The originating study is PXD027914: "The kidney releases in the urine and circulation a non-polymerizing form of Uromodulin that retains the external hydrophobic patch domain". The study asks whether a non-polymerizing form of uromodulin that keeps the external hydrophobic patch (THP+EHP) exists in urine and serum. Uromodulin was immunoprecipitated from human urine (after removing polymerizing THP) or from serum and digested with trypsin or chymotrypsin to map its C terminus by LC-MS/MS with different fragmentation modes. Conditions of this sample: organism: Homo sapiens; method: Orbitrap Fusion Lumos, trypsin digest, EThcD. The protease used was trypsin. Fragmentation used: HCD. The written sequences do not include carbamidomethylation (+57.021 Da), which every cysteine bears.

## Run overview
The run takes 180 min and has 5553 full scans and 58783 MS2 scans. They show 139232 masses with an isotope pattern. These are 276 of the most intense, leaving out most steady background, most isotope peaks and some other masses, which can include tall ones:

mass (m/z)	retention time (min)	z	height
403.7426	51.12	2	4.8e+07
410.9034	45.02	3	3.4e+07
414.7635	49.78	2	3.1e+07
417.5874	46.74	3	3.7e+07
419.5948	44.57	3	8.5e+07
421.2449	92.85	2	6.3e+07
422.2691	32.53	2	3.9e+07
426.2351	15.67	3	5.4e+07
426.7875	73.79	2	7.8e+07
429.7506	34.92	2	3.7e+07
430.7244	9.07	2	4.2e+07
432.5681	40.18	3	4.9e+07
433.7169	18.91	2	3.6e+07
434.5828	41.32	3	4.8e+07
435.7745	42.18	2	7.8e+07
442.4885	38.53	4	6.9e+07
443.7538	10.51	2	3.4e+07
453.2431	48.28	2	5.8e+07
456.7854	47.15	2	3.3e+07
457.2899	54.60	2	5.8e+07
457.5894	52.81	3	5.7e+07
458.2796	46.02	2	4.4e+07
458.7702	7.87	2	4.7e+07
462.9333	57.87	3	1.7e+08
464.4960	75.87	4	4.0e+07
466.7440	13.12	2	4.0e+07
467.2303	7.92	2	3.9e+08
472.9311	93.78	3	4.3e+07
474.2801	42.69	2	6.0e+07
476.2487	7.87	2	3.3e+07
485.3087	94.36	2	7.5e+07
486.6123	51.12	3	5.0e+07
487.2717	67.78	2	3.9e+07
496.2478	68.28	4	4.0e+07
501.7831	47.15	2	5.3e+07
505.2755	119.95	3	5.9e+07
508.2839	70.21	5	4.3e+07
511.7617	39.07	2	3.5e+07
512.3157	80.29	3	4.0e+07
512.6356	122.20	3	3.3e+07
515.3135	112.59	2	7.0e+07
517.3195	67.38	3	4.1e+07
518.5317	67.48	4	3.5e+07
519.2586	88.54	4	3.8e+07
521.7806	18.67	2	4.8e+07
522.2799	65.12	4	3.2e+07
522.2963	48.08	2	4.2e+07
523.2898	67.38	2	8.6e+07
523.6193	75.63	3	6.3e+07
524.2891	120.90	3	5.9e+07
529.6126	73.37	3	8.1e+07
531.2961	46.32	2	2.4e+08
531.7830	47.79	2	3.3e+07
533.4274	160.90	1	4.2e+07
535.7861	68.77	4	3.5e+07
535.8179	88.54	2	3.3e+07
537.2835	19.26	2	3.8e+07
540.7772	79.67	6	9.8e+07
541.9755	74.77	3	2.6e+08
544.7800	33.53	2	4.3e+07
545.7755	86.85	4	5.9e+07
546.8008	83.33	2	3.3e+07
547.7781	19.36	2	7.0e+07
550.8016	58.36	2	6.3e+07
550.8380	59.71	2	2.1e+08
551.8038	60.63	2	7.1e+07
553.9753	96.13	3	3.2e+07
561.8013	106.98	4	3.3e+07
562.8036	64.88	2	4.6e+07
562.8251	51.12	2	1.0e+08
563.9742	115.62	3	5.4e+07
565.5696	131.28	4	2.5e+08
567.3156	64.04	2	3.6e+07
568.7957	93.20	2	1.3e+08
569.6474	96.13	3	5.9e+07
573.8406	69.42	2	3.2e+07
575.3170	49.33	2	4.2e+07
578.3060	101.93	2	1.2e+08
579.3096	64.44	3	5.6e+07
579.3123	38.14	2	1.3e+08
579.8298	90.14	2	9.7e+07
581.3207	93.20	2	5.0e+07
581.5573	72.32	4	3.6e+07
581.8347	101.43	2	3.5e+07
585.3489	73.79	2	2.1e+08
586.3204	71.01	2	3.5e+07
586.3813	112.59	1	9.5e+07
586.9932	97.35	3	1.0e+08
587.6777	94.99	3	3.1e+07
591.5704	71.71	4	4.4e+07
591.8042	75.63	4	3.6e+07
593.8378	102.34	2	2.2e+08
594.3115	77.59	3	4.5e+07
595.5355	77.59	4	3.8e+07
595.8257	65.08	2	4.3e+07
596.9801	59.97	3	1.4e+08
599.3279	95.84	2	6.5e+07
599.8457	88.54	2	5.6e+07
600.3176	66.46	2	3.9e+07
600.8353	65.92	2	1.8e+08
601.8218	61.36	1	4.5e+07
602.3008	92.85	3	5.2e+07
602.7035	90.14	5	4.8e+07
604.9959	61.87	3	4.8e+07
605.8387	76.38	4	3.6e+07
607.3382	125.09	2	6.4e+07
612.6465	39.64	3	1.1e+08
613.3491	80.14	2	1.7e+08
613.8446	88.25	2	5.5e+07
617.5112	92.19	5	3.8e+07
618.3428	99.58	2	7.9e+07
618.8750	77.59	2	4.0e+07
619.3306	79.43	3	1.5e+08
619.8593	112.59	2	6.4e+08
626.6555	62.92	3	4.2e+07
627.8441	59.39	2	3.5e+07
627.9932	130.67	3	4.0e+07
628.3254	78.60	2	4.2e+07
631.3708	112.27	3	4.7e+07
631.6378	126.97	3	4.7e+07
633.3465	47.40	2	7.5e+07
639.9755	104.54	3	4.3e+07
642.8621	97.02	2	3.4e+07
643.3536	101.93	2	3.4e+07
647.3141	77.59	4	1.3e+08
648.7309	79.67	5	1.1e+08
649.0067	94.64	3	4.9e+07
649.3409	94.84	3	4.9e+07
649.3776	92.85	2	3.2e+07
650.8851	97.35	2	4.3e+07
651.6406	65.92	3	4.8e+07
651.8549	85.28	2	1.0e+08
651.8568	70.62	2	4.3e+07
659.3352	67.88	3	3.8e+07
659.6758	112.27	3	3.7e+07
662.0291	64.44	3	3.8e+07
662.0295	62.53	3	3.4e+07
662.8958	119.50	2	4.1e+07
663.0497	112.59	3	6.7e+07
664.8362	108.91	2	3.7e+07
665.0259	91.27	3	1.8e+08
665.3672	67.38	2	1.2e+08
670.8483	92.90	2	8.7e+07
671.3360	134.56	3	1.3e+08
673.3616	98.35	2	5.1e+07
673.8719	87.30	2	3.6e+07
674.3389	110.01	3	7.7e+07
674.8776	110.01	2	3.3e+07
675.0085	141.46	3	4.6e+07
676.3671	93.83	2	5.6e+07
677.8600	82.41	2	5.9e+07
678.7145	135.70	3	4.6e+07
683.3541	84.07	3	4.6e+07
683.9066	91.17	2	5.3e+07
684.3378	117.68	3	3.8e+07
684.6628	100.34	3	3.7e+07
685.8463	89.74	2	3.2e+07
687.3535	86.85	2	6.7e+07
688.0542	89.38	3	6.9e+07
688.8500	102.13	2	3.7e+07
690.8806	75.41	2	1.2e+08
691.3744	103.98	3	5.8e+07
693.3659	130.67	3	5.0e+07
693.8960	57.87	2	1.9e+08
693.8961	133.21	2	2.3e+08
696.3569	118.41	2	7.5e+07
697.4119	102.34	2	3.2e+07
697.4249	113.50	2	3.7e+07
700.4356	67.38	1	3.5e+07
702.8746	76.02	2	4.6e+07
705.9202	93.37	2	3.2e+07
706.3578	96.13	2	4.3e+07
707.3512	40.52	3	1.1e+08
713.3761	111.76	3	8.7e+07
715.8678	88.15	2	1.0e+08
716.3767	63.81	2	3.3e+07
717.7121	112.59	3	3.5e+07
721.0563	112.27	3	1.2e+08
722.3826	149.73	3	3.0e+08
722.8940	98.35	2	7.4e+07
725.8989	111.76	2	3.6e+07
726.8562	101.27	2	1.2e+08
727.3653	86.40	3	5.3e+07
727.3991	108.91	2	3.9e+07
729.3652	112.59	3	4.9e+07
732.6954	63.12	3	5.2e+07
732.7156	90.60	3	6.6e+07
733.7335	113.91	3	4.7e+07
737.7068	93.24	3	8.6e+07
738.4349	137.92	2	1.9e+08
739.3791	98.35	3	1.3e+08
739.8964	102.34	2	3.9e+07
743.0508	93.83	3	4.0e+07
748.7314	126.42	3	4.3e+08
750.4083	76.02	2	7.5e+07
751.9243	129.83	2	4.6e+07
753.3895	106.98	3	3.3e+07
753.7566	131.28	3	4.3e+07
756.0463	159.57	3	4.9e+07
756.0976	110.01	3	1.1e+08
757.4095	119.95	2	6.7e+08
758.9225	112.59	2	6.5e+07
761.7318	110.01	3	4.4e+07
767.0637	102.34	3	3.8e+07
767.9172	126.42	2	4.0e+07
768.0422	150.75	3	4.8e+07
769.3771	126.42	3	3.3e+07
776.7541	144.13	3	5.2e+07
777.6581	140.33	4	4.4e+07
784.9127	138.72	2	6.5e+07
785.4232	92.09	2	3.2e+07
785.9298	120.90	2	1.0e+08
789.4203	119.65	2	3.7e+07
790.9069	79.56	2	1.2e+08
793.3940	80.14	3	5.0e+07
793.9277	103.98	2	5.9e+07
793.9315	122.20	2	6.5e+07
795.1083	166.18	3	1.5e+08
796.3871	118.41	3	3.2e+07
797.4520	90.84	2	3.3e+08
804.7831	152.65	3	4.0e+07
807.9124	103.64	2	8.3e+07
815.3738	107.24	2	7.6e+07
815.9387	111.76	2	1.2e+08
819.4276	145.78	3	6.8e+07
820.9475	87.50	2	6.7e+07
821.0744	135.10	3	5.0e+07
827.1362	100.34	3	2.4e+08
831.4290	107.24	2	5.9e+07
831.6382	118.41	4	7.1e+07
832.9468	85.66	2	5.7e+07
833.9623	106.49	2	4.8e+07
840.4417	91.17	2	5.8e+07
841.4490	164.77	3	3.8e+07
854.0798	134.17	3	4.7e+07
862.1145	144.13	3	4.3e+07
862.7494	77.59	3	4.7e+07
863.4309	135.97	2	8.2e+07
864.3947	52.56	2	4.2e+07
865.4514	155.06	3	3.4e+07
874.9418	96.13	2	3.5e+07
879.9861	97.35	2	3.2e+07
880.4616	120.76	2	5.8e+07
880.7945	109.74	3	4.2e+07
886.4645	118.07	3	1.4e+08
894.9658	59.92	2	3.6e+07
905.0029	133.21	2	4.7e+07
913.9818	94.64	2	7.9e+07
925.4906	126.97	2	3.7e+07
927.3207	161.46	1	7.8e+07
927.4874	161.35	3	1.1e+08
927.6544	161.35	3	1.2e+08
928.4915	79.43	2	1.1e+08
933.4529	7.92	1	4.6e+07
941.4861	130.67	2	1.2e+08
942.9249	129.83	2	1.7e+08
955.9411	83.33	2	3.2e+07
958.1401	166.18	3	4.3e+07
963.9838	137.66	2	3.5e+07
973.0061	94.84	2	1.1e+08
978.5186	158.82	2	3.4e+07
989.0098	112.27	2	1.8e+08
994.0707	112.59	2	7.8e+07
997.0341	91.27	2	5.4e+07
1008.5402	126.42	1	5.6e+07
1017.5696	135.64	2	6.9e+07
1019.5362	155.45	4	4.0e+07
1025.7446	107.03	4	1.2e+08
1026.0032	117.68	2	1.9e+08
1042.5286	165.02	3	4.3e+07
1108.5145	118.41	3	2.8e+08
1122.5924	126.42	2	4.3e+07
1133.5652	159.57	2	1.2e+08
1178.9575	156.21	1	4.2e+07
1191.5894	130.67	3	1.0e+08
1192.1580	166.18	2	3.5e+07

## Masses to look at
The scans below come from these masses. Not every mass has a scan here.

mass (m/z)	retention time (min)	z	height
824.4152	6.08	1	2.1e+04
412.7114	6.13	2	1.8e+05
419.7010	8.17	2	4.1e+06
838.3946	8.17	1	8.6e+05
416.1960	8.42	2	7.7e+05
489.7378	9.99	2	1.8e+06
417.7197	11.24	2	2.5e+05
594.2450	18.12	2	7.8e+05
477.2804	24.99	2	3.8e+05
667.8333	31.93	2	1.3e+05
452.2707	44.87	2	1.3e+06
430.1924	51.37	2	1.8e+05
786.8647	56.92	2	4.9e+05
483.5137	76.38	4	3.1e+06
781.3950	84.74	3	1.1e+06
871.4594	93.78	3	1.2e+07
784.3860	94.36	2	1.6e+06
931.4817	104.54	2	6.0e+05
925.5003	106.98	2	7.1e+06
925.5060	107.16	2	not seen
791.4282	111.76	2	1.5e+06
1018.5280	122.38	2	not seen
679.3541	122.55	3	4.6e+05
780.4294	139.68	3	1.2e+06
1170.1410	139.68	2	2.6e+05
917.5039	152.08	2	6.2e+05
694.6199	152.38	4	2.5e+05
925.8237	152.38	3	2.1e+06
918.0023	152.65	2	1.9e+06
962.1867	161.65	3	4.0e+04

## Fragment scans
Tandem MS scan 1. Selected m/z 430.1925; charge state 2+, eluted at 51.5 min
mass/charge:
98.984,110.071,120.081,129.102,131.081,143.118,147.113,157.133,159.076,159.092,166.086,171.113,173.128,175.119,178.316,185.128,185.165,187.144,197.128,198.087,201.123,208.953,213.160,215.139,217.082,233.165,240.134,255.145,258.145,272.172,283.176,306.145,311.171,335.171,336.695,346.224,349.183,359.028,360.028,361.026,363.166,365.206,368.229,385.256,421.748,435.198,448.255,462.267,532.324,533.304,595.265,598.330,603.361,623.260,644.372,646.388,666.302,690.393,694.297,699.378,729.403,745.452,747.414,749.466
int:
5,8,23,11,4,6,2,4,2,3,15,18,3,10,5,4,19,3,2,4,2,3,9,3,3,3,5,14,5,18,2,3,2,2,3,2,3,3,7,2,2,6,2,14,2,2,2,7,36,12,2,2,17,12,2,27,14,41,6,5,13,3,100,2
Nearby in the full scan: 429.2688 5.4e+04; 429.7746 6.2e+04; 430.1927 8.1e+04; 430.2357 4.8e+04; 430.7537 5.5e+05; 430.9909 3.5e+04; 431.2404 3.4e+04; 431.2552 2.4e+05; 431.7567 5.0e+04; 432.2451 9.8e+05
Proposed sequence: RDYMGAF (90%)
Fragment annotation: Imm-F at 120.08 | y1 at 166.09 | b3 at 435.20 | a5 at 595.27 | b5 at 623.26 | a6 at 666.30 | b6 at 694.30
Likely co-fragmented peptide: IGSAFLPR [z=2] - b2 at 171.11 | y1 at 175.12 | b3 at 258.15 | y2 at 272.17 | y3 at 385.26 | y4 at 532.32 | y5 at 603.36 | y6 at 690.39 | y7 at 747.41

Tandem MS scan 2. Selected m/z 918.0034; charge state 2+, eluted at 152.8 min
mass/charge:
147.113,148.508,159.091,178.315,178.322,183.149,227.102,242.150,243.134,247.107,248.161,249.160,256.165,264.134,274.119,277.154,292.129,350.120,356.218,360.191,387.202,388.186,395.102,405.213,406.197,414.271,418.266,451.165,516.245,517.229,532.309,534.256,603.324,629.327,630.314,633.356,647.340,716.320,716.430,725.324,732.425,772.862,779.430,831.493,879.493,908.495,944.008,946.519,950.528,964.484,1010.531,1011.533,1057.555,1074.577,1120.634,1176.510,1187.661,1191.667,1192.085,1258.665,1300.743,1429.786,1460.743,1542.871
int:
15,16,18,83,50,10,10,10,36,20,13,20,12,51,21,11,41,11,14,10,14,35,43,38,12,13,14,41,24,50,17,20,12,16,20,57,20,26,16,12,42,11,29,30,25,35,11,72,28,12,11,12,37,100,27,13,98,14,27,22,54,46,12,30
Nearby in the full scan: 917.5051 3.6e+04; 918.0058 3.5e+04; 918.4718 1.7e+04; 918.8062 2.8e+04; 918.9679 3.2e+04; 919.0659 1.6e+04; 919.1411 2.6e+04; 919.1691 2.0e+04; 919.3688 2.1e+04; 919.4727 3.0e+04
Proposed sequence: QYLELLQDVVTNGLTK via the M+1 peak (99%)
Fragment annotation: y1 at 147.11 | int LQ at 242.15 | int LE at 243.13 | y2 at 248.16 | int YL-CO at 249.16 | a2 at 264.13 | b2-H2O at 274.12 | int YL at 277.15 | b2 at 292.13 | int LEL at 356.22 | b3-H2O at 387.20 | b3-NH3 at 388.19 | b3 at 405.21 | int YLE at 406.20 | y4 at 418.27 | b4-H2O at 516.25 | b4-NH3 at 517.23 | y5 at 532.31 | b4 at 534.26 | b5-H2O at 629.33 | b5-NH3 at 630.31 | y6 at 633.36 | b5 at 647.34 | y7 at 732.43 | y8 at 831.49 | prec-H2O 2+ at 908.50 | y9 at 946.52 | y10-NH3 at 1057.56 | y10 at 1074.58 | y11 at 1187.66 | y12 at 1300.74 | y13 at 1429.79 | y14 at 1542.87

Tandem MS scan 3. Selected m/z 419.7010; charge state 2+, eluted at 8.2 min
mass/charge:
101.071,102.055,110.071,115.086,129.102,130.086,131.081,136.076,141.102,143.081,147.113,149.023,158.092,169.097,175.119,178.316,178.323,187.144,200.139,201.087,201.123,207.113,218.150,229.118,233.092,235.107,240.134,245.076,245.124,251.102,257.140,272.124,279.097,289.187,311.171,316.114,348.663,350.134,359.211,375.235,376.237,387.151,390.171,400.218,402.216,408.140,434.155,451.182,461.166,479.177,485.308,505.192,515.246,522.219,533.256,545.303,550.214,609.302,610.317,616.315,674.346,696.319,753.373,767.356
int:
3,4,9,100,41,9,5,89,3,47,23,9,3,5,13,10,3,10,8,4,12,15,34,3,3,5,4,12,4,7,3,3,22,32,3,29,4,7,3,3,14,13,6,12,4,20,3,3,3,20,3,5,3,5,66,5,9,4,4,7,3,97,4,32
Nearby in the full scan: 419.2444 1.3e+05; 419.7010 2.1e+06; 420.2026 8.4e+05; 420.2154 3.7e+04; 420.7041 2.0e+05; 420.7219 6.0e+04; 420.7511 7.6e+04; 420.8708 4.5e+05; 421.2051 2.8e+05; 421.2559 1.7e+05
Proposed sequence: AAYDEAAK (85%); else something else (15%)
Fragment annotation: Imm-E at 102.06 | a2 at 115.09 | y1-H2O at 129.10 | y1-NH3 at 130.09 | Imm-Y at 136.08 | b2 at 143.08 | y1 at 147.11 | y2-H2O at 200.14 | int EA at 201.09 | y2-NH3 at 201.12 | int AY-CO at 207.11 | y2 at 218.15 | int AY at 235.11 | int DE at 245.08 | int YD-CO at 251.10 | int EAA at 272.12 | int YD at 279.10 | y3 at 289.19 | int DEA at 316.11 | y6 2+ at 348.66 | int AYD at 350.13 | int DEAA at 387.15 | y4-H2O at 400.22 | int YDE at 408.14 | int AYDE at 479.18 | y5-H2O at 515.25 | a5 at 522.22 | y5 at 533.26 | b5 at 550.21 | y6 at 696.32 | y7 at 767.36

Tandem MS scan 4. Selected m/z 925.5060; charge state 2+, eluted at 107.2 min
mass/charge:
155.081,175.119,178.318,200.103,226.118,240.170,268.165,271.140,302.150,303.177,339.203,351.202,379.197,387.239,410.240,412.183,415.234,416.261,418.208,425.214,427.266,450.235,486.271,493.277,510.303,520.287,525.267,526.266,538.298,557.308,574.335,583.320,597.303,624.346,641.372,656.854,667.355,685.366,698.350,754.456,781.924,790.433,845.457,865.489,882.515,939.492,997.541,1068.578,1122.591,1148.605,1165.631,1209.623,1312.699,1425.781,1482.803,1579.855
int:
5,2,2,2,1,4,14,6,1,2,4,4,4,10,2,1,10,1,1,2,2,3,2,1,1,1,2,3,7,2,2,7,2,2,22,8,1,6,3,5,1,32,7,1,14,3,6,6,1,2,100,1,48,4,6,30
Proposed sequence: AAQPGIFPADQLPQLQR (90%)
Fragment annotation: int PG at 155.08 | y1 at 175.12 | int AQ at 200.10 | int QP at 226.12 | int PGI at 268.17 | b3 at 271.14 | y2 at 303.18 | int QLP at 339.20 | int PADQ at 412.18 | int PGIF at 415.23 | y3 at 416.26 | b5 at 425.21 | a6 at 510.30 | b6-H2O at 520.29 | int PADQL at 525.27 | b6 at 538.30 | y10 2+ at 583.32 | y5-NH3 at 624.35 | y5 at 641.37 | y11 2+ at 656.85 | b7-H2O at 667.36 | b7 at 685.37 | y6 at 754.46 | y14-NH3 2+ at 781.92 | y14 2+ at 790.43 | y15-H2O 2+ at 845.46 | y7-NH3 at 865.49 | y7 at 882.52 | y8 at 997.54 | y9 at 1068.58 | y10-NH3 at 1148.61 | y10 at 1165.63 | b12 at 1209.62 | y11 at 1312.70 | y12 at 1425.78 | y13 at 1482.80 | y14 at 1579.86

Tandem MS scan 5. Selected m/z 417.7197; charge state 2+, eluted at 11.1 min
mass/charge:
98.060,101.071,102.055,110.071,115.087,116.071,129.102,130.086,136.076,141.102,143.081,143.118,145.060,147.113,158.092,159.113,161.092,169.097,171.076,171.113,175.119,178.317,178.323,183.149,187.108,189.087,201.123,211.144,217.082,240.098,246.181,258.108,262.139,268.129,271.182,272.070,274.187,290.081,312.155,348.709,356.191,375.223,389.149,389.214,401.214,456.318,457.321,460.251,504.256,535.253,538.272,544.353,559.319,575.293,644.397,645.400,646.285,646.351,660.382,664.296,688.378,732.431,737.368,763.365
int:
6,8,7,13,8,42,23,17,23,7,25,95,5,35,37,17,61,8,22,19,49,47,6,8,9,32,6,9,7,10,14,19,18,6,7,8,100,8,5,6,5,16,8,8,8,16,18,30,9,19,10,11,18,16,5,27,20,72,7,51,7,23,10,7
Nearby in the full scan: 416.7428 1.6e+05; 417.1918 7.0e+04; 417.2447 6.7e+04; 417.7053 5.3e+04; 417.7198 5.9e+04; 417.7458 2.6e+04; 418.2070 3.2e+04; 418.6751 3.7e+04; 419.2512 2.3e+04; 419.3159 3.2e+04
Proposed sequence: STSVADVR (95%)
Fragment annotation: y1-NH3 at 158.09 | a2 at 161.09 | b2-H2O at 171.08 | y1 at 175.12 | b2 at 189.09 | b3-H2O at 258.11 | y2 at 274.19 | y3 at 389.21 | y4 at 460.25 | y5 at 559.32 | y6 at 646.35
Likely co-fragmented peptide: AVECLDK [z=2] - y1 at 147.11 | b2 at 171.11 | y2 at 262.14 | y3 at 375.22 | y4 at 535.25 | y5 at 664.30 | y6 at 763.37

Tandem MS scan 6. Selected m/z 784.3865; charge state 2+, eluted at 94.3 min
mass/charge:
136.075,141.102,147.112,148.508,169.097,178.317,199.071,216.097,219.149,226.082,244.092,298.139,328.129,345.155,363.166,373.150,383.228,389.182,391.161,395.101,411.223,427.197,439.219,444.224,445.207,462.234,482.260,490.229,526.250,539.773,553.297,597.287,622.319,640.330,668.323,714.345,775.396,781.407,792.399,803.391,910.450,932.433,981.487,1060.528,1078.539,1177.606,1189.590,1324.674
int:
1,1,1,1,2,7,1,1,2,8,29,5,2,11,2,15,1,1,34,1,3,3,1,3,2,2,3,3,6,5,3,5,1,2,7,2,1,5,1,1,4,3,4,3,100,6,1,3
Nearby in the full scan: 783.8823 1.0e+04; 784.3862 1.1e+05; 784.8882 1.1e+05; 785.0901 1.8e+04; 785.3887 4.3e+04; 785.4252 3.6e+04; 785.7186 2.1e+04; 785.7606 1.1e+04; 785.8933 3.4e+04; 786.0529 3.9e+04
Proposed sequence: ENFVPAEIAASYEK (99%)
Fragment annotation: Imm-Y at 136.08 | int PA-CO at 141.10 | y1 at 147.11 | int PA at 169.10 | a2 at 216.10 | b2-H2O at 226.08 | b2 at 244.09 | int PAE at 298.14 | a3 at 363.17 | b3-H2O at 373.15 | b3 at 391.16 | int PAEI at 411.22 | y3 at 439.22 | a4 at 462.23 | int PAEIA at 482.26 | b4 at 490.23 | y4 at 526.25 | y10 2+ at 539.77 | int PAEIAA at 553.30 | y5 at 597.29 | y6 at 668.32 | y7 at 781.41 | y8 at 910.45 | y9 at 981.49 | y10-H2O at 1060.53 | y10 at 1078.54 | y11 at 1177.61 | y12 at 1324.67

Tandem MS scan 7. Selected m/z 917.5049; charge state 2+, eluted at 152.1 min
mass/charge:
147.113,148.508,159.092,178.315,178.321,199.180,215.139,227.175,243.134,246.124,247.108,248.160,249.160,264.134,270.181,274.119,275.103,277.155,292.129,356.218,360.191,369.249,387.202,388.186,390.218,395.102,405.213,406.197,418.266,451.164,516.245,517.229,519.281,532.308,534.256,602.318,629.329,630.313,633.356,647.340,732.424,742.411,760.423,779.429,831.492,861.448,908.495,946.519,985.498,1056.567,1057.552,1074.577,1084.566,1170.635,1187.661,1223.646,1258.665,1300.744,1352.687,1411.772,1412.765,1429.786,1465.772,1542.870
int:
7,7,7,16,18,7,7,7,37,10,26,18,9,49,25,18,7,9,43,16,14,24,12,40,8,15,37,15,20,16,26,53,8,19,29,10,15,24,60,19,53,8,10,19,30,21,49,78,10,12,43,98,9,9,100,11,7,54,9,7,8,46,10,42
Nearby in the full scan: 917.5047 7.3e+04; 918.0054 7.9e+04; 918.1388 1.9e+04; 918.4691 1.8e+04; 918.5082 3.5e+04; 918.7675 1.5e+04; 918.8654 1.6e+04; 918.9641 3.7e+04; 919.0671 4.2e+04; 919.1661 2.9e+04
Proposed sequence: QYLELLQDVVTNGLTK (99%)
Fragment annotation: y1 at 147.11 | int LL-CO at 199.18 | int LT at 215.14 | int LL at 227.18 | int LE at 243.13 | y2 at 248.16 | int YL-CO at 249.16 | a2 at 264.13 | b2-H2O at 274.12 | b2-NH3 at 275.10 | int YL at 277.16 | b2 at 292.13 | int LEL at 356.22 | b3-H2O at 387.20 | b3-NH3 at 388.19 | b3 at 405.21 | int YLE at 406.20 | y4 at 418.27 | b4-H2O at 516.25 | b4-NH3 at 517.23 | int YLEL at 519.28 | y5 at 532.31 | b4 at 534.26 | b5-H2O at 629.33 | b5-NH3 at 630.31 | y6 at 633.36 | b5 at 647.34 | y7 at 732.42 | b6-H2O at 742.41 | b6 at 760.42 | y8 at 831.49 | prec-H2O 2+ at 908.50 | y9 at 946.52 | b8-H2O at 985.50 | y10-H2O at 1056.57 | y10-NH3 at 1057.55 | y10 at 1074.58 | b9-H2O at 1084.57 | y11-NH3 at 1170.64 | y11 at 1187.66 | y12 at 1300.74 | y13-H2O at 1411.77 | y13-NH3 at 1412.77 | y13 at 1429.79 | y14 at 1542.87

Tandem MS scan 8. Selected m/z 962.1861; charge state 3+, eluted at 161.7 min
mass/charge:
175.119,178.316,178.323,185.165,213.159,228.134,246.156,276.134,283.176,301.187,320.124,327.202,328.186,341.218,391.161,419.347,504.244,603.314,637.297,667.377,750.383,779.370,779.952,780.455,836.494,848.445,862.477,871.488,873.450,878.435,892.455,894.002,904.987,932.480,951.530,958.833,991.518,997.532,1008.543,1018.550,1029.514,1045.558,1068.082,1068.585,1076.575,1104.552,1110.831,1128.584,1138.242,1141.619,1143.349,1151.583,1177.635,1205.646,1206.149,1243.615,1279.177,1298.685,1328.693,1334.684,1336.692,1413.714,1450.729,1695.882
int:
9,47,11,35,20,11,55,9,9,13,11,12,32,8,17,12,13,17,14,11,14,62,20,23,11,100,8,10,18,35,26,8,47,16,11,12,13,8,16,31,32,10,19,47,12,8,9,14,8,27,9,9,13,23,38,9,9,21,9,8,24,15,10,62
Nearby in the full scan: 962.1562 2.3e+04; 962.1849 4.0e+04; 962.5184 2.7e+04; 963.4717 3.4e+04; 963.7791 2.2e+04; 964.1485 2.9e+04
Proposed sequence: IVDFGAFVNILPGKDGLVHISMLSDAR (99%)
Fragment annotation: y1 at 175.12 | a2 at 185.17 | b2 at 213.16 | int NI at 228.13 | y2 at 246.16 | int FGA at 276.13 | int PGK at 283.18 | int DFG at 320.12 | int VNI at 327.20 | b3 at 328.19 | int NIL at 341.22 | int DFGA at 391.16 | b6 at 603.31 | b7 at 750.38 | y7 at 779.37 | y16 2+ at 848.45 | y8 at 892.46 | y17 2+ at 904.99 | y19 2+ at 1018.55 | y9 at 1029.51 | y20 2+ at 1068.08 | y20 2+ M+1 at 1068.59 | b10 at 1076.58 | y10 at 1128.58 | y21 2+ at 1141.62 | y23 2+ at 1205.65 | y23 2+ M+1 at 1206.15 | y24 2+ at 1279.18 | y12 at 1298.69 | y25 2+ at 1336.69 | y13 at 1413.71 | y16 at 1695.88

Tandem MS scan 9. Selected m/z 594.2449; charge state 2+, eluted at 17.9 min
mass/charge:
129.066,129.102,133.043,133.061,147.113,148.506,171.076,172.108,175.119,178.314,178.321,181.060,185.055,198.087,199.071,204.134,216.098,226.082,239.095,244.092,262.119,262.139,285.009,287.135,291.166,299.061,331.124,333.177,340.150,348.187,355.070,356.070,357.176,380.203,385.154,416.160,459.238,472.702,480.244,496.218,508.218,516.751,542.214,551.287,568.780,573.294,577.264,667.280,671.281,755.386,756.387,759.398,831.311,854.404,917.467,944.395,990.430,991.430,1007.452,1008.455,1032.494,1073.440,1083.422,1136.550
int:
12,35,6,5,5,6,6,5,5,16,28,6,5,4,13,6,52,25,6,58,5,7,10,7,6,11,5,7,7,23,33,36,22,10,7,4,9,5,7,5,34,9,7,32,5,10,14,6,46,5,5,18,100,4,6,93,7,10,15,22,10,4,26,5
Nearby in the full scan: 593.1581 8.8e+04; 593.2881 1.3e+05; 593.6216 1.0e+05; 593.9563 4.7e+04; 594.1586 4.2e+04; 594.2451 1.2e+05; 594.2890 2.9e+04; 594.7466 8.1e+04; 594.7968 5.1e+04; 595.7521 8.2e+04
Proposed sequence: NELCYCGSGK (99%)
Fragment annotation: y1-H2O at 129.10 | Imm-C(cam) at 133.04 | y1 at 147.11 | y2 at 204.13 | a2 at 216.10 | b2-H2O at 226.08 | b2 at 244.09 | y3 at 291.17 | b3-NH3 at 340.15 | y4 at 348.19 | b3 at 357.18 | y7 2+ at 416.16 | y8 2+ at 472.70 | y5 at 508.22 | y6 at 671.28 | y7 at 831.31 | y8 at 944.40 | y9 at 1073.44

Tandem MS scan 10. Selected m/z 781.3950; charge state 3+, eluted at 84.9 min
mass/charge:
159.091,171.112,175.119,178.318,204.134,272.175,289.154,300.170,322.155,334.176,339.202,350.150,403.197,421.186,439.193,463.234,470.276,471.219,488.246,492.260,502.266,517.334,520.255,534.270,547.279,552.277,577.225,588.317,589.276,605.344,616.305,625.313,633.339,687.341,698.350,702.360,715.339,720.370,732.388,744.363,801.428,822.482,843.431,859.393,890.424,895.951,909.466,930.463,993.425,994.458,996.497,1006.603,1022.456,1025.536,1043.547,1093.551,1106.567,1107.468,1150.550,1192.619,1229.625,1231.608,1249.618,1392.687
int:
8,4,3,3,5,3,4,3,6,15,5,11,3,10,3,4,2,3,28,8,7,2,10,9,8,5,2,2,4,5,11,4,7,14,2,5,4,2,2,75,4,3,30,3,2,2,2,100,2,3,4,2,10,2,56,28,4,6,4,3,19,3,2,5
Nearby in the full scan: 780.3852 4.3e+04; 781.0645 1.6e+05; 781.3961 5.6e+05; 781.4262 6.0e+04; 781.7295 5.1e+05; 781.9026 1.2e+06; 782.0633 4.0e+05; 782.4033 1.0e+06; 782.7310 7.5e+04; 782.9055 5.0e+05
Proposed sequence: VDSHLYSGYKVPSNYDSLIGK (99%)
Fragment annotation: y2 at 204.13 | b4-H2O at 421.19 | b4 at 439.19 | y5 at 517.33 | b5-H2O at 534.27 | y10 2+ at 547.28 | b5 at 552.28 | int PSNYD at 577.23 | b11-H2O 2+ at 616.31 | b11 2+ at 625.31 | b6 at 715.34 | b8 at 859.39 | y16 2+ at 895.95 | y8 at 909.47 | a9 at 994.46 | y9 at 996.50 | b9 at 1022.46 | y10 at 1093.55 | b10 at 1150.55 | y11 at 1192.62 | b11-H2O at 1231.61 | b11 at 1249.62
Likely co-fragmented peptide: VAYWLSVGAQPSER [z=2] - b2 at 171.11 | y1 at 175.12 | b3 at 334.18 | y4 at 488.25 | b4 at 520.26 | b5 at 633.34 | y6 at 687.34 | b6 at 720.37 | y7 at 744.36 | y8 at 843.43 | y9 at 930.46 | y10 at 1043.55 | y11 at 1229.63 | y12 at 1392.69

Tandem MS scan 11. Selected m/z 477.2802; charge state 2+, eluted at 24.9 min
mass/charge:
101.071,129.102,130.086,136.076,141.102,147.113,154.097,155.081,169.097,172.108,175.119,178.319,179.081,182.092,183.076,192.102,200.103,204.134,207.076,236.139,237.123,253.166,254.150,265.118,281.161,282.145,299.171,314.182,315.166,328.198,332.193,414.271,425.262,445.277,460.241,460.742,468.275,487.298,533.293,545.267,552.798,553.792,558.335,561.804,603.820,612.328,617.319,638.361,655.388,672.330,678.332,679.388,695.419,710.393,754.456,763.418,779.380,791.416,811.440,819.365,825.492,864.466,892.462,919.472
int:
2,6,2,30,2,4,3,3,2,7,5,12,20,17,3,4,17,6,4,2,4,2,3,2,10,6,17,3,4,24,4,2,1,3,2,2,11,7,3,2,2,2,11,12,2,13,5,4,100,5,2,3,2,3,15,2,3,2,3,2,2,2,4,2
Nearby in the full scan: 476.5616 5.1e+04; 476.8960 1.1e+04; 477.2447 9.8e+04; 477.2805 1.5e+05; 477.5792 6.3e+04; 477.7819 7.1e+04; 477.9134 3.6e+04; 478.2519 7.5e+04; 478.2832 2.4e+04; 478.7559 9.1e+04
Proposed sequence: QAVPAAQLR (99%)
Fragment annotation: a1 at 101.07 | int PA-CO at 141.10 | int PA at 169.10 | a2 at 172.11 | y1 at 175.12 | b2-H2O at 182.09 | b2-NH3 at 183.08 | b2 at 200.10 | b3-H2O at 281.16 | b3-NH3 at 282.15 | b3 at 299.17 | y6 2+ at 328.20 | prec-H2O 2+ at 468.28 | y4 at 487.30 | y5 at 558.34 | y6-NH3 at 638.36 | y6 at 655.39 | y7 at 754.46 | y8 at 825.49

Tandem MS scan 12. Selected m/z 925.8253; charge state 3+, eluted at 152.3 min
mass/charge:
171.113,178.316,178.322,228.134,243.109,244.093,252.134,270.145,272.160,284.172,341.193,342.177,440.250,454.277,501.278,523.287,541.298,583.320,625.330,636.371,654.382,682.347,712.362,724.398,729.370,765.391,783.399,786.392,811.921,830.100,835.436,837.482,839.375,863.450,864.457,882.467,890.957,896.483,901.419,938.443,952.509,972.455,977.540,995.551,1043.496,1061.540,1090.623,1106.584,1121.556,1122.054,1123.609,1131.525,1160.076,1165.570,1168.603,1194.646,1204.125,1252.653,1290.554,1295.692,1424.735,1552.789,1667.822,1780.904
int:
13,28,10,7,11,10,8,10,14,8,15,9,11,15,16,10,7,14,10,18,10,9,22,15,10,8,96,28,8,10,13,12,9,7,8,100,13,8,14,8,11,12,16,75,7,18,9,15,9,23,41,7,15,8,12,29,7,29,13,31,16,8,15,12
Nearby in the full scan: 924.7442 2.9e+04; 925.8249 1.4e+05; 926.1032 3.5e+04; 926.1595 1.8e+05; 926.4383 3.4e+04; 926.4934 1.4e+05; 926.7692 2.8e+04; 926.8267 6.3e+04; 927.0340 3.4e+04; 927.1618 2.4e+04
Proposed sequence: LGTPATINQVLDQETAQLVAEELGHK (99%)
Fragment annotation: b2 at 171.11 | int IN at 228.13 | int NQ at 243.11 | int DQ at 244.09 | int TPA-H2O at 252.13 | int TPA at 270.15 | b3 at 272.16 | y2 at 284.17 | y3 at 341.19 | int NQV at 342.18 | b5 at 440.25 | y4 at 454.28 | b6-H2O at 523.29 | b6 at 541.30 | y5 at 583.32 | int PATINQ at 625.33 | b7-H2O at 636.37 | b7 at 654.38 | y6 at 712.36 | y7-H2O at 765.39 | y7 at 783.40 | y23 3+ at 835.44 | y8-H2O at 864.46 | y8 at 882.47 | y16 2+ at 890.96 | b9 at 896.48 | b10-H2O at 977.54 | b10 at 995.55 | y19 2+ at 1061.54 | b11-H2O at 1090.62 | y10-NH3 at 1106.58 | y10 at 1123.61 | y21 2+ at 1168.60 | y11 at 1194.65 | y22 2+ at 1204.13 | y23 2+ at 1252.65 | y12 at 1295.69 | y13 at 1424.74 | y14 at 1552.79 | y15 at 1667.82 | b17 at 1780.90

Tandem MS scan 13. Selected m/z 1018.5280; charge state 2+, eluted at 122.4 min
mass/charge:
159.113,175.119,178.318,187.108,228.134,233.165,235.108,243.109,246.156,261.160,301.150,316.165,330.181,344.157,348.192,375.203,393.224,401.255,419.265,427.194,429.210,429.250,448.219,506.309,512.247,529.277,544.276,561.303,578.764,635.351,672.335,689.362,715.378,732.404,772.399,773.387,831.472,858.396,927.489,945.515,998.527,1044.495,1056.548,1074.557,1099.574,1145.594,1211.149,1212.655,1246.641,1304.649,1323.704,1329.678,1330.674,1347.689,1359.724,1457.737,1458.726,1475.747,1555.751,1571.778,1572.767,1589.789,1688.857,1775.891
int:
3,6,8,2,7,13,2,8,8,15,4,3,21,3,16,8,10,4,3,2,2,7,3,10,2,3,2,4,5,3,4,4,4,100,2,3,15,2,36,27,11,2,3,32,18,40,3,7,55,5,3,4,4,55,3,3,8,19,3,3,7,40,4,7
Proposed sequence: IFSVNQTTAENVPELFAR (95%)
Fragment annotation: int SV-CO at 159.11 | y1 at 175.12 | int SV at 187.11 | a2 at 233.17 | int FS at 235.11 | int NQ at 243.11 | y2 at 246.16 | b2 at 261.16 | int SVN at 301.15 | b3-H2O at 330.18 | int NQT at 344.16 | b3 at 348.19 | y3 at 393.22 | int SVNQ at 429.21 | b4-H2O at 429.25 | int FSVN at 448.22 | y4 at 506.31 | b5-NH3 at 544.28 | b5 at 561.30 | y5 at 635.35 | b6-NH3 at 672.34 | b6 at 689.36 | y6-NH3 at 715.38 | y6 at 732.40 | b7-H2O at 772.40 | b7-NH3 at 773.39 | y7 at 831.47 | y8 at 945.52 | y9-H2O at 1056.55 | y9 at 1074.56 | y10 at 1145.59 | y11 at 1246.64 | b12 at 1304.65 | y12-H2O at 1329.68 | y12-NH3 at 1330.67 | y12 at 1347.69 | y13-H2O at 1457.74 | y13-NH3 at 1458.73 | y13 at 1475.75 | y14-H2O at 1571.78 | y14-NH3 at 1572.77 | y14 at 1589.79 | y15 at 1688.86 | y16 at 1775.89

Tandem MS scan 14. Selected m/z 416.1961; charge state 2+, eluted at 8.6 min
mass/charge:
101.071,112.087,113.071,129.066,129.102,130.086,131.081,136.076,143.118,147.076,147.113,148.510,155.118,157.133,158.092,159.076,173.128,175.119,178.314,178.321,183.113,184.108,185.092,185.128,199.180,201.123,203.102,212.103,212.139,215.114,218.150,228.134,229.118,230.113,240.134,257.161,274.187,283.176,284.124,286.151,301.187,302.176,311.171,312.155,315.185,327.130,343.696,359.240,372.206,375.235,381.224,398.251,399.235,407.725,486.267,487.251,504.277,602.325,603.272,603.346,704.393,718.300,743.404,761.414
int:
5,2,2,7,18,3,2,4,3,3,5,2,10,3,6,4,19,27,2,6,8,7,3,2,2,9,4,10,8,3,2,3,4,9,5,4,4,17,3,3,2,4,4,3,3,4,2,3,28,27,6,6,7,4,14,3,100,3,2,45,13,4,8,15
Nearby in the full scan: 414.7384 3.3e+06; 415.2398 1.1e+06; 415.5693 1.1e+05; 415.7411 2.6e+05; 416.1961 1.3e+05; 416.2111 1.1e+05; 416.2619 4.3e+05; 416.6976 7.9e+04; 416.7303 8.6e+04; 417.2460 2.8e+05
Proposed sequence: no reliable match

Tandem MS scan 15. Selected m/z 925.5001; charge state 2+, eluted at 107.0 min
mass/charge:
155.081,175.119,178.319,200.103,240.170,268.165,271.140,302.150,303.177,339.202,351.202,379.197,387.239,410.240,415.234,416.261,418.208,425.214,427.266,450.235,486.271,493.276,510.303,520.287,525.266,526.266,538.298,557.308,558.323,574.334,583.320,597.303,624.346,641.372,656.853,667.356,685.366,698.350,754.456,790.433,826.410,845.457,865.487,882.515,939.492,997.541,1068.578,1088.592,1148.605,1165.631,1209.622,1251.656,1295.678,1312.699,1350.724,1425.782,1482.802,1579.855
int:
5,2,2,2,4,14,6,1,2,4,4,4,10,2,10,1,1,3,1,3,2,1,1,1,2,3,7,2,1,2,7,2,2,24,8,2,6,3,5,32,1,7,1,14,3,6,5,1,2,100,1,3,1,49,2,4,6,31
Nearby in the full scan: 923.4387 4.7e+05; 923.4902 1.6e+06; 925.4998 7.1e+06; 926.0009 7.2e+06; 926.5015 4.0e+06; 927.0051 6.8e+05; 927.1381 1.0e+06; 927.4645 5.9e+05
The same precursor as scan 4 and at about the same time. Shared peaks include scan 4's y10, y10 2+, y11, y11 2+, y12, y13, y14 and y14 2+.
Proposed sequence: AAQPGIFPADQLPQLQR (99%)
Fragment annotation: int PG at 155.08 | y1 at 175.12 | int AQ at 200.10 | int PGI at 268.17 | b3 at 271.14 | y2 at 303.18 | int QLP at 339.20 | int PGIF at 415.23 | y3 at 416.26 | b5 at 425.21 | a6 at 510.30 | b6-H2O at 520.29 | int PADQL at 525.27 | b6 at 538.30 | y10 2+ at 583.32 | y5-NH3 at 624.35 | y5 at 641.37 | y11 2+ at 656.85 | b7-H2O at 667.36 | b7 at 685.37 | y6 at 754.46 | y14 2+ at 790.43 | y15-H2O 2+ at 845.46 | y7-NH3 at 865.49 | y7 at 882.52 | y8 at 997.54 | y9 at 1068.58 | y10-NH3 at 1148.61 | y10 at 1165.63 | b12 at 1209.62 | y11-NH3 at 1295.68 | y11 at 1312.70 | y12 at 1425.78 | y13 at 1482.80 | y14 at 1579.86

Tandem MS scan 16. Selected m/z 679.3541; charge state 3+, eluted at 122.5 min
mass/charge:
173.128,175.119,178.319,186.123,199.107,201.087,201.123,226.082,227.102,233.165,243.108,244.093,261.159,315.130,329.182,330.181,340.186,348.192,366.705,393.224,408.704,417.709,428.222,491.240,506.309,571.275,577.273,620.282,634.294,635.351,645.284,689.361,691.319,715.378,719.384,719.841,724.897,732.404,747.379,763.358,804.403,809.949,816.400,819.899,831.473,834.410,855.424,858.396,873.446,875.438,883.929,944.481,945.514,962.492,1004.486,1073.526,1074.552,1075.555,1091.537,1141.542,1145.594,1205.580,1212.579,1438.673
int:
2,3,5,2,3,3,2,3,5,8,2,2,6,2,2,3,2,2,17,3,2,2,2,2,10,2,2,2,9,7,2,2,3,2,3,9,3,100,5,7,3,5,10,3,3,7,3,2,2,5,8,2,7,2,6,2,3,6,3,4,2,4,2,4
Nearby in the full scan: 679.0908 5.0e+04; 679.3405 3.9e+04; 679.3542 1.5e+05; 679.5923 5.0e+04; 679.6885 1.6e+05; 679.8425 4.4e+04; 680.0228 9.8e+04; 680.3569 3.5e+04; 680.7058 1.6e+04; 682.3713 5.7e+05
Same neutral mass as scan 13, in a different charge state and at about the same time. Shared peaks include that scan's y3, y4, y5, y6, y7, y8, y9 and y10.
Proposed sequence: IFSVNQTTAENVPELFAR (95%)
Fragment annotation: y1 at 175.12 | int PE-CO at 199.11 | int AE at 201.09 | int EN-H2O at 226.08 | int PE at 227.10 | a2 at 233.17 | int NQ at 243.11 | int EN at 244.09 | b2 at 261.16 | int AEN at 315.13 | b3-H2O at 330.18 | int PEL at 340.19 | b3 at 348.19 | y6 2+ at 366.71 | y3 at 393.22 | y4 at 506.31 | y5 at 635.35 | b6 at 689.36 | y6-NH3 at 715.38 | y6 at 732.40 | y7 at 831.47 | b8-H2O at 873.45 | b9-H2O at 944.48 | y8 at 945.51 | b9 at 962.49 | b10-H2O at 1073.53 | y9 at 1074.55 | b10 at 1091.54 | y10 at 1145.59 | b11 at 1205.58
Likely co-fragmented peptide: RFDSAGISLGALSPEAHEALAEAMNR [z=4] - y4 at 491.24 | b5 at 577.27 | y5 at 620.28 | b6 at 634.29 | y6 at 691.32 | b7 at 747.38 | y7 at 804.40 | b8 at 834.41 | y8 at 875.44 | y9 at 1004.49 | b11 at 1075.56 | y10 at 1141.54 | y11 at 1212.58 | y13 at 1438.67

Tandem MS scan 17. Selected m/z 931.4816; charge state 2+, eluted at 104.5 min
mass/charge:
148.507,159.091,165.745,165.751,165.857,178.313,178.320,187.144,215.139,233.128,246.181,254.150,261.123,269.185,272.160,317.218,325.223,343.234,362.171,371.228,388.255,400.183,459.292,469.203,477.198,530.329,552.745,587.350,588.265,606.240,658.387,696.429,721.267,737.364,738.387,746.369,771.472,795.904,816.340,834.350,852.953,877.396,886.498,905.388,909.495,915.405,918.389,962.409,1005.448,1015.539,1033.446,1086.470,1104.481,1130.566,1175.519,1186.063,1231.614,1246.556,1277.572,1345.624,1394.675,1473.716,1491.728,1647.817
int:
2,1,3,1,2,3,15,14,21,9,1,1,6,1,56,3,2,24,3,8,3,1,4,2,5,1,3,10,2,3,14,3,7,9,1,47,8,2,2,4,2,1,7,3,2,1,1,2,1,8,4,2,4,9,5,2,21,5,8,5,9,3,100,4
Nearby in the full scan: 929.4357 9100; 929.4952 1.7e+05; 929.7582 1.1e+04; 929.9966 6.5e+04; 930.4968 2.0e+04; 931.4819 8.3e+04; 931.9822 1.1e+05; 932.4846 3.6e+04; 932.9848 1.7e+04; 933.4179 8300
Proposed sequence: TLGVPYTDEDIAGAAAAVK (99%)
Fragment annotation: a2 at 187.14 | b2 at 215.14 | int PY-CO at 233.13 | y2 at 246.18 | b3-H2O at 254.15 | int PY at 261.12 | b3 at 272.16 | y3 at 317.22 | a4 at 343.23 | int PYT at 362.17 | b4 at 371.23 | y4 at 388.26 | y5 at 459.29 | int PYTD at 477.20 | y6 at 530.33 | y7 at 587.35 | int PYTDE at 606.24 | y8 at 658.39 | int PYTDED at 721.27 | y15-H2O 2+ at 737.36 | y15 2+ at 746.37 | y9 at 771.47 | y16 2+ at 795.90 | y10 at 886.50 | y11 at 1015.54 | y12 at 1130.57 | y13 at 1231.61 | y14 at 1394.68 | y15-H2O at 1473.72 | y15 at 1491.73 | y17 at 1647.82

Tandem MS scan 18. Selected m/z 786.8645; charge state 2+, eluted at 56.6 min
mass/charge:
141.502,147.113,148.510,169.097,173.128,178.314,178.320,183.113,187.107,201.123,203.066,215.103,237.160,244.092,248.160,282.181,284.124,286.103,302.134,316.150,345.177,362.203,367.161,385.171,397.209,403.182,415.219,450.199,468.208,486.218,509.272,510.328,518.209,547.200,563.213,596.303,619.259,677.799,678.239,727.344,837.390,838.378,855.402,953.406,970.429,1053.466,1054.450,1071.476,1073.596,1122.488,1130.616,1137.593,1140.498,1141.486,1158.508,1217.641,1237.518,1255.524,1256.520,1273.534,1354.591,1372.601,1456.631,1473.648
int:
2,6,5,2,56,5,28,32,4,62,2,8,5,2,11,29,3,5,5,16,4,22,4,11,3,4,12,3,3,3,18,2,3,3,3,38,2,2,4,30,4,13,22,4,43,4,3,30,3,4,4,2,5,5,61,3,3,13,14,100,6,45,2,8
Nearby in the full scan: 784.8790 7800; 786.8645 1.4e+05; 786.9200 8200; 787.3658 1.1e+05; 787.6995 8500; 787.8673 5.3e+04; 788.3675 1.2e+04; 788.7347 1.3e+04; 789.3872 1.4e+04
Proposed sequence: VTVDSTDQMSFNTK (99%)
Fragment annotation: y1 at 147.11 | a2 at 173.13 | b2-H2O at 183.11 | int VD-CO at 187.11 | b2 at 201.12 | int DS at 203.07 | int VD at 215.10 | int DQ at 244.09 | y2 at 248.16 | b3-H2O at 282.18 | int VDS-H2O at 284.12 | int VDS at 302.13 | int TVD at 316.15 | y3-NH3 at 345.18 | y3 at 362.20 | b4-H2O at 397.21 | int TVDS at 403.18 | b4 at 415.22 | int SFNT at 450.20 | y4 at 509.27 | y5 at 596.30 | y12-H2O 2+ at 677.80 | y6 at 727.34 | y7-H2O at 837.39 | y7-NH3 at 838.38 | y7 at 855.40 | y8-NH3 at 953.41 | y8 at 970.43 | y9-H2O at 1053.47 | y9-NH3 at 1054.45 | y9 at 1071.48 | y10-H2O at 1140.50 | y10-NH3 at 1141.49 | y10 at 1158.51 | y11-H2O at 1255.52 | y11-H2O M+1 at 1256.52 | y11 at 1273.53 | y12-H2O at 1354.59 | y12 at 1372.60 | y13-NH3 at 1456.63 | y13 at 1473.65

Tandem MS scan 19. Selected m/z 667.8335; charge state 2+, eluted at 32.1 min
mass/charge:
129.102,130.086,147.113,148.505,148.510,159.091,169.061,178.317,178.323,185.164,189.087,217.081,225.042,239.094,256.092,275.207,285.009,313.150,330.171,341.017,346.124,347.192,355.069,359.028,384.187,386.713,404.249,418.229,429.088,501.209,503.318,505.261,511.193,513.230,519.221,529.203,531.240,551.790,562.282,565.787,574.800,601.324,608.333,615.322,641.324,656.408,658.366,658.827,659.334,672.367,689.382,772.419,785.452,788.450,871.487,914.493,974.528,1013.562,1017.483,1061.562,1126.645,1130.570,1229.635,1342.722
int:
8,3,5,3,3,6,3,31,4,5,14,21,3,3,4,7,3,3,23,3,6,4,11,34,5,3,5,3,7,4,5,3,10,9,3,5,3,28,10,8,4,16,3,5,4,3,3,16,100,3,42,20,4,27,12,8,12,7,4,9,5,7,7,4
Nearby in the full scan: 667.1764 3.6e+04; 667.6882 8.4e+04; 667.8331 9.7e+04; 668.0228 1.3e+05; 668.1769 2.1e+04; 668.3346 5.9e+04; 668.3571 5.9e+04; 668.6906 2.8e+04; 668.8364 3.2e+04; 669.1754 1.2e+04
Proposed sequence: unknown
A peptide near this m/z would explain some peaks: SEEEKKTAGGIVLPGSAAEK [z=3] - y1 at 147.11 | b2 at 217.08 | b3 at 346.12 | y3 at 347.19 | y4 at 418.23 | y5 at 505.26 | y6 at 562.28 | y7 at 659.33 | y8 at 772.42 | y9 at 871.49 | b10 at 1017.48 | b11 at 1130.57 | b12 at 1229.64 | b13 at 1342.72

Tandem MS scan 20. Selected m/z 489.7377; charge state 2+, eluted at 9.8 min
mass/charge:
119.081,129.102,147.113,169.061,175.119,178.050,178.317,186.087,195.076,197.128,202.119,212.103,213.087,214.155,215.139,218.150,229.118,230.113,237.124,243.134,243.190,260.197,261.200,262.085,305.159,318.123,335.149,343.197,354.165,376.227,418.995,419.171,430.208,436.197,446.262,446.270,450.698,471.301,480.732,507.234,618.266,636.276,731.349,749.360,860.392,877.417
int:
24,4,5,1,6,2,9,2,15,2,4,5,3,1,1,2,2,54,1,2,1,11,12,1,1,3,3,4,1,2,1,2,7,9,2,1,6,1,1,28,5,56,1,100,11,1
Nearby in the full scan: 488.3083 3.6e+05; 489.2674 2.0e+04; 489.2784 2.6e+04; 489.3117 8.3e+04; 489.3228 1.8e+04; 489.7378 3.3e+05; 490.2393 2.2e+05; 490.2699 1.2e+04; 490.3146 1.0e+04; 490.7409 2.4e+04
Proposed sequence: TQIEATCR (99%)
Fragment annotation: y1 at 175.12 | a2 at 202.12 | b2-H2O at 212.10 | b2-NH3 at 213.09 | int IE-CO at 215.14 | b2 at 230.11 | int IE at 243.13 | int TC at 262.09 | y2-NH3 at 318.12 | y2 at 335.15 | b3 at 343.20 | y3-NH3 at 419.17 | y7-H2O 2+ at 430.21 | y3 at 436.20 | prec-H2O 2+ at 480.73 | y4 at 507.23 | y5-H2O at 618.27 | y5 at 636.28 | y6-H2O at 731.35 | y6 at 749.36 | y7-NH3 at 860.39 | y7 at 877.42

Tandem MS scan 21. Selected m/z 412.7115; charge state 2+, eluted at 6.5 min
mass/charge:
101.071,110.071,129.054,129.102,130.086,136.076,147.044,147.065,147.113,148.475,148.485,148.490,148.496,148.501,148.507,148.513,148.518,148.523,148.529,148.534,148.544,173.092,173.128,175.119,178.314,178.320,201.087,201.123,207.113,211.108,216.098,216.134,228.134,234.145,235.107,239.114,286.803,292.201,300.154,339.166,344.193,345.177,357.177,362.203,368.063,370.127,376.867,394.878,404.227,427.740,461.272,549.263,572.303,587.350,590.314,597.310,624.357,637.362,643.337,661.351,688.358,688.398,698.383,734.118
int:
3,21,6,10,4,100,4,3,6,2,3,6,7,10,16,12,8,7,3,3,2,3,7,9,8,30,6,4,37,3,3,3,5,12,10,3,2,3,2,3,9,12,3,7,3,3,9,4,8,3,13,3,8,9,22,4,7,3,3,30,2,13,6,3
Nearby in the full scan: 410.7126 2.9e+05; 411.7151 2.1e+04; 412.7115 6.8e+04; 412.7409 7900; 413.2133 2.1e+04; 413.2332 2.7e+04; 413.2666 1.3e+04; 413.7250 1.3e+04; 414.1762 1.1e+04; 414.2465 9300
Proposed sequence: YAEVQSK (99%)
Fragment annotation: Imm-Q at 101.07 | y1-H2O at 129.10 | y1-NH3 at 130.09 | Imm-Y at 136.08 | y1 at 147.11 | int AE-CO at 173.09 | int AE at 201.09 | a2 at 207.11 | int QS at 216.10 | y2-H2O at 216.13 | int VQ at 228.13 | y2 at 234.15 | b2 at 235.11 | int AEV at 300.15 | int EVQ-H2O at 339.17 | y3-H2O at 344.19 | y3-NH3 at 345.18 | int EVQ at 357.18 | y3 at 362.20 | y4 at 461.27 | y5-H2O at 572.30 | y5 at 590.31 | y6-H2O at 643.34 | y6 at 661.35

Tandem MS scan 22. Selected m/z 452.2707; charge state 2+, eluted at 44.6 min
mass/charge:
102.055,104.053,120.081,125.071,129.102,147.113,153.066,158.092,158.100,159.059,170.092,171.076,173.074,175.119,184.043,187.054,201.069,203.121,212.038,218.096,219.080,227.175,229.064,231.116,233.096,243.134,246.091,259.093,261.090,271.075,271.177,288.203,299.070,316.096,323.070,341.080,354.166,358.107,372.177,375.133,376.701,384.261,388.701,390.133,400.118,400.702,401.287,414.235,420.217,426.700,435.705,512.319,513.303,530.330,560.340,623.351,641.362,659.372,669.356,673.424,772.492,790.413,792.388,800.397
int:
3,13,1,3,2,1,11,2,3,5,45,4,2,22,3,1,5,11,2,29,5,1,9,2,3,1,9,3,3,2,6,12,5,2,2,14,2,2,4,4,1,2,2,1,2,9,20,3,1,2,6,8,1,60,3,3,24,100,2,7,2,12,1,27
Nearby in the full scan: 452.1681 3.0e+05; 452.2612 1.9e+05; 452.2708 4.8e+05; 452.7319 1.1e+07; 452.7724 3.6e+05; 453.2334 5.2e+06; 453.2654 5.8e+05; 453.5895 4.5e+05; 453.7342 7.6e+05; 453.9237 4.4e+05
Proposed sequence: MVLTQAIK (85%); else something else (15%)
Fragment annotation: Imm-M at 104.05 | y1-H2O at 129.10 | y1 at 147.11 | a2 at 203.12 | b2 at 231.12 | y5 at 560.34 | y6 at 673.42 | y7 at 772.49

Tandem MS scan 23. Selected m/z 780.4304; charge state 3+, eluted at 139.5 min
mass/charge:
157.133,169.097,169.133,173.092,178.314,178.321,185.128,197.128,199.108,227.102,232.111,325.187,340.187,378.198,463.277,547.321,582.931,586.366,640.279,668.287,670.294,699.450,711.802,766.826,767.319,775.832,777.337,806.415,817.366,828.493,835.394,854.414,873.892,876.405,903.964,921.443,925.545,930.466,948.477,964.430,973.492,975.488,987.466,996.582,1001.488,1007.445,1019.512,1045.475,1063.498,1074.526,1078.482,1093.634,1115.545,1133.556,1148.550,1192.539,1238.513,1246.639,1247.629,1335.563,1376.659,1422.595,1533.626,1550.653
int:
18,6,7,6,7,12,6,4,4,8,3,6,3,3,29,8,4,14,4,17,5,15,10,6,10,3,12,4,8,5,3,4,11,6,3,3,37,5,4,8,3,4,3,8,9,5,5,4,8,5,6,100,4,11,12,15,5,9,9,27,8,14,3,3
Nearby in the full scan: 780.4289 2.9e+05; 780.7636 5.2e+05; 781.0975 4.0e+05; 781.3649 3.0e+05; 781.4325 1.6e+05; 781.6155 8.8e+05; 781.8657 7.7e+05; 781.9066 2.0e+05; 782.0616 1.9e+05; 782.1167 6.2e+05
Proposed sequence: TAVGSFQGSLANIPAPELGAAVIR (90%)
Fragment annotation: int LA-CO at 157.13 | int PA at 169.10 | b2 at 173.09 | int LA at 185.13 | int PE-CO at 199.11 | int PE at 227.10 | int NIP at 325.19 | int PEL at 340.19 | y9 2+ at 463.28 | y11 2+ at 547.32 | y6 at 586.37 | y7 at 699.45 | y8 at 828.49 | b9 at 835.39 | y9 at 925.55 | b10-H2O at 930.47 | b10 at 948.48 | y10 at 996.58 | b11 at 1019.51 | y11 at 1093.63 | b12-H2O at 1115.55 | b12 at 1133.56 | b13 at 1246.64

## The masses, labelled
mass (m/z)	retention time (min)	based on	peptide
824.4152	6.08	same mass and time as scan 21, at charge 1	YAEVQSK
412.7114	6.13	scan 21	YAEVQSK
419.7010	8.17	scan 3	AAYDEAAK
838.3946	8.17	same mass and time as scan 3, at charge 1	AAYDEAAK
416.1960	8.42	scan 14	unlabelled
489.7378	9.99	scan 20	TQIEATCR
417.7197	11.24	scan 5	STSVADVR
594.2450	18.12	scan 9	NELCYCGSGK
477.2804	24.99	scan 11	QAVPAAQLR
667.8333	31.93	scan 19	unlabelled
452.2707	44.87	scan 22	MVLTQAIK
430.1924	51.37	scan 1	RDYMGAF
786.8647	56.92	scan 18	VTVDSTDQMSFNTK
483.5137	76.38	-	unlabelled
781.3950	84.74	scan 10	VDSHLYSGYKVPSNYDSLIGK
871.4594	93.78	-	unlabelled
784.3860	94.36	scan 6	ENFVPAEIAASYEK
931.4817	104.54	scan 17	TLGVPYTDEDIAGAAAAVK
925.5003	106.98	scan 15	AAQPGIFPADQLPQLQR
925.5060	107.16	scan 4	AAQPGIFPADQLPQLQR
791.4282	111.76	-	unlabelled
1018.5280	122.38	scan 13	IFSVNQTTAENVPELFAR
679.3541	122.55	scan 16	IFSVNQTTAENVPELFAR
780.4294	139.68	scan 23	TAVGSFQGSLANIPAPELGAAVIR
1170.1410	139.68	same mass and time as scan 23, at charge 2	TAVGSFQGSLANIPAPELGAAVIR
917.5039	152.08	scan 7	QYLELLQDVVTNGLTK
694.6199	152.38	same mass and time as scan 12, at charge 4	LGTPATINQVLDQETAQLVAEELGHK
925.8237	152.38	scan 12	LGTPATINQVLDQETAQLVAEELGHK
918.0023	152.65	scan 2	QYLELLQDVVTNGLTK via the M+1 peak
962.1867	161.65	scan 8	IVDFGAFVNILPGKDGLVHISMLSDAR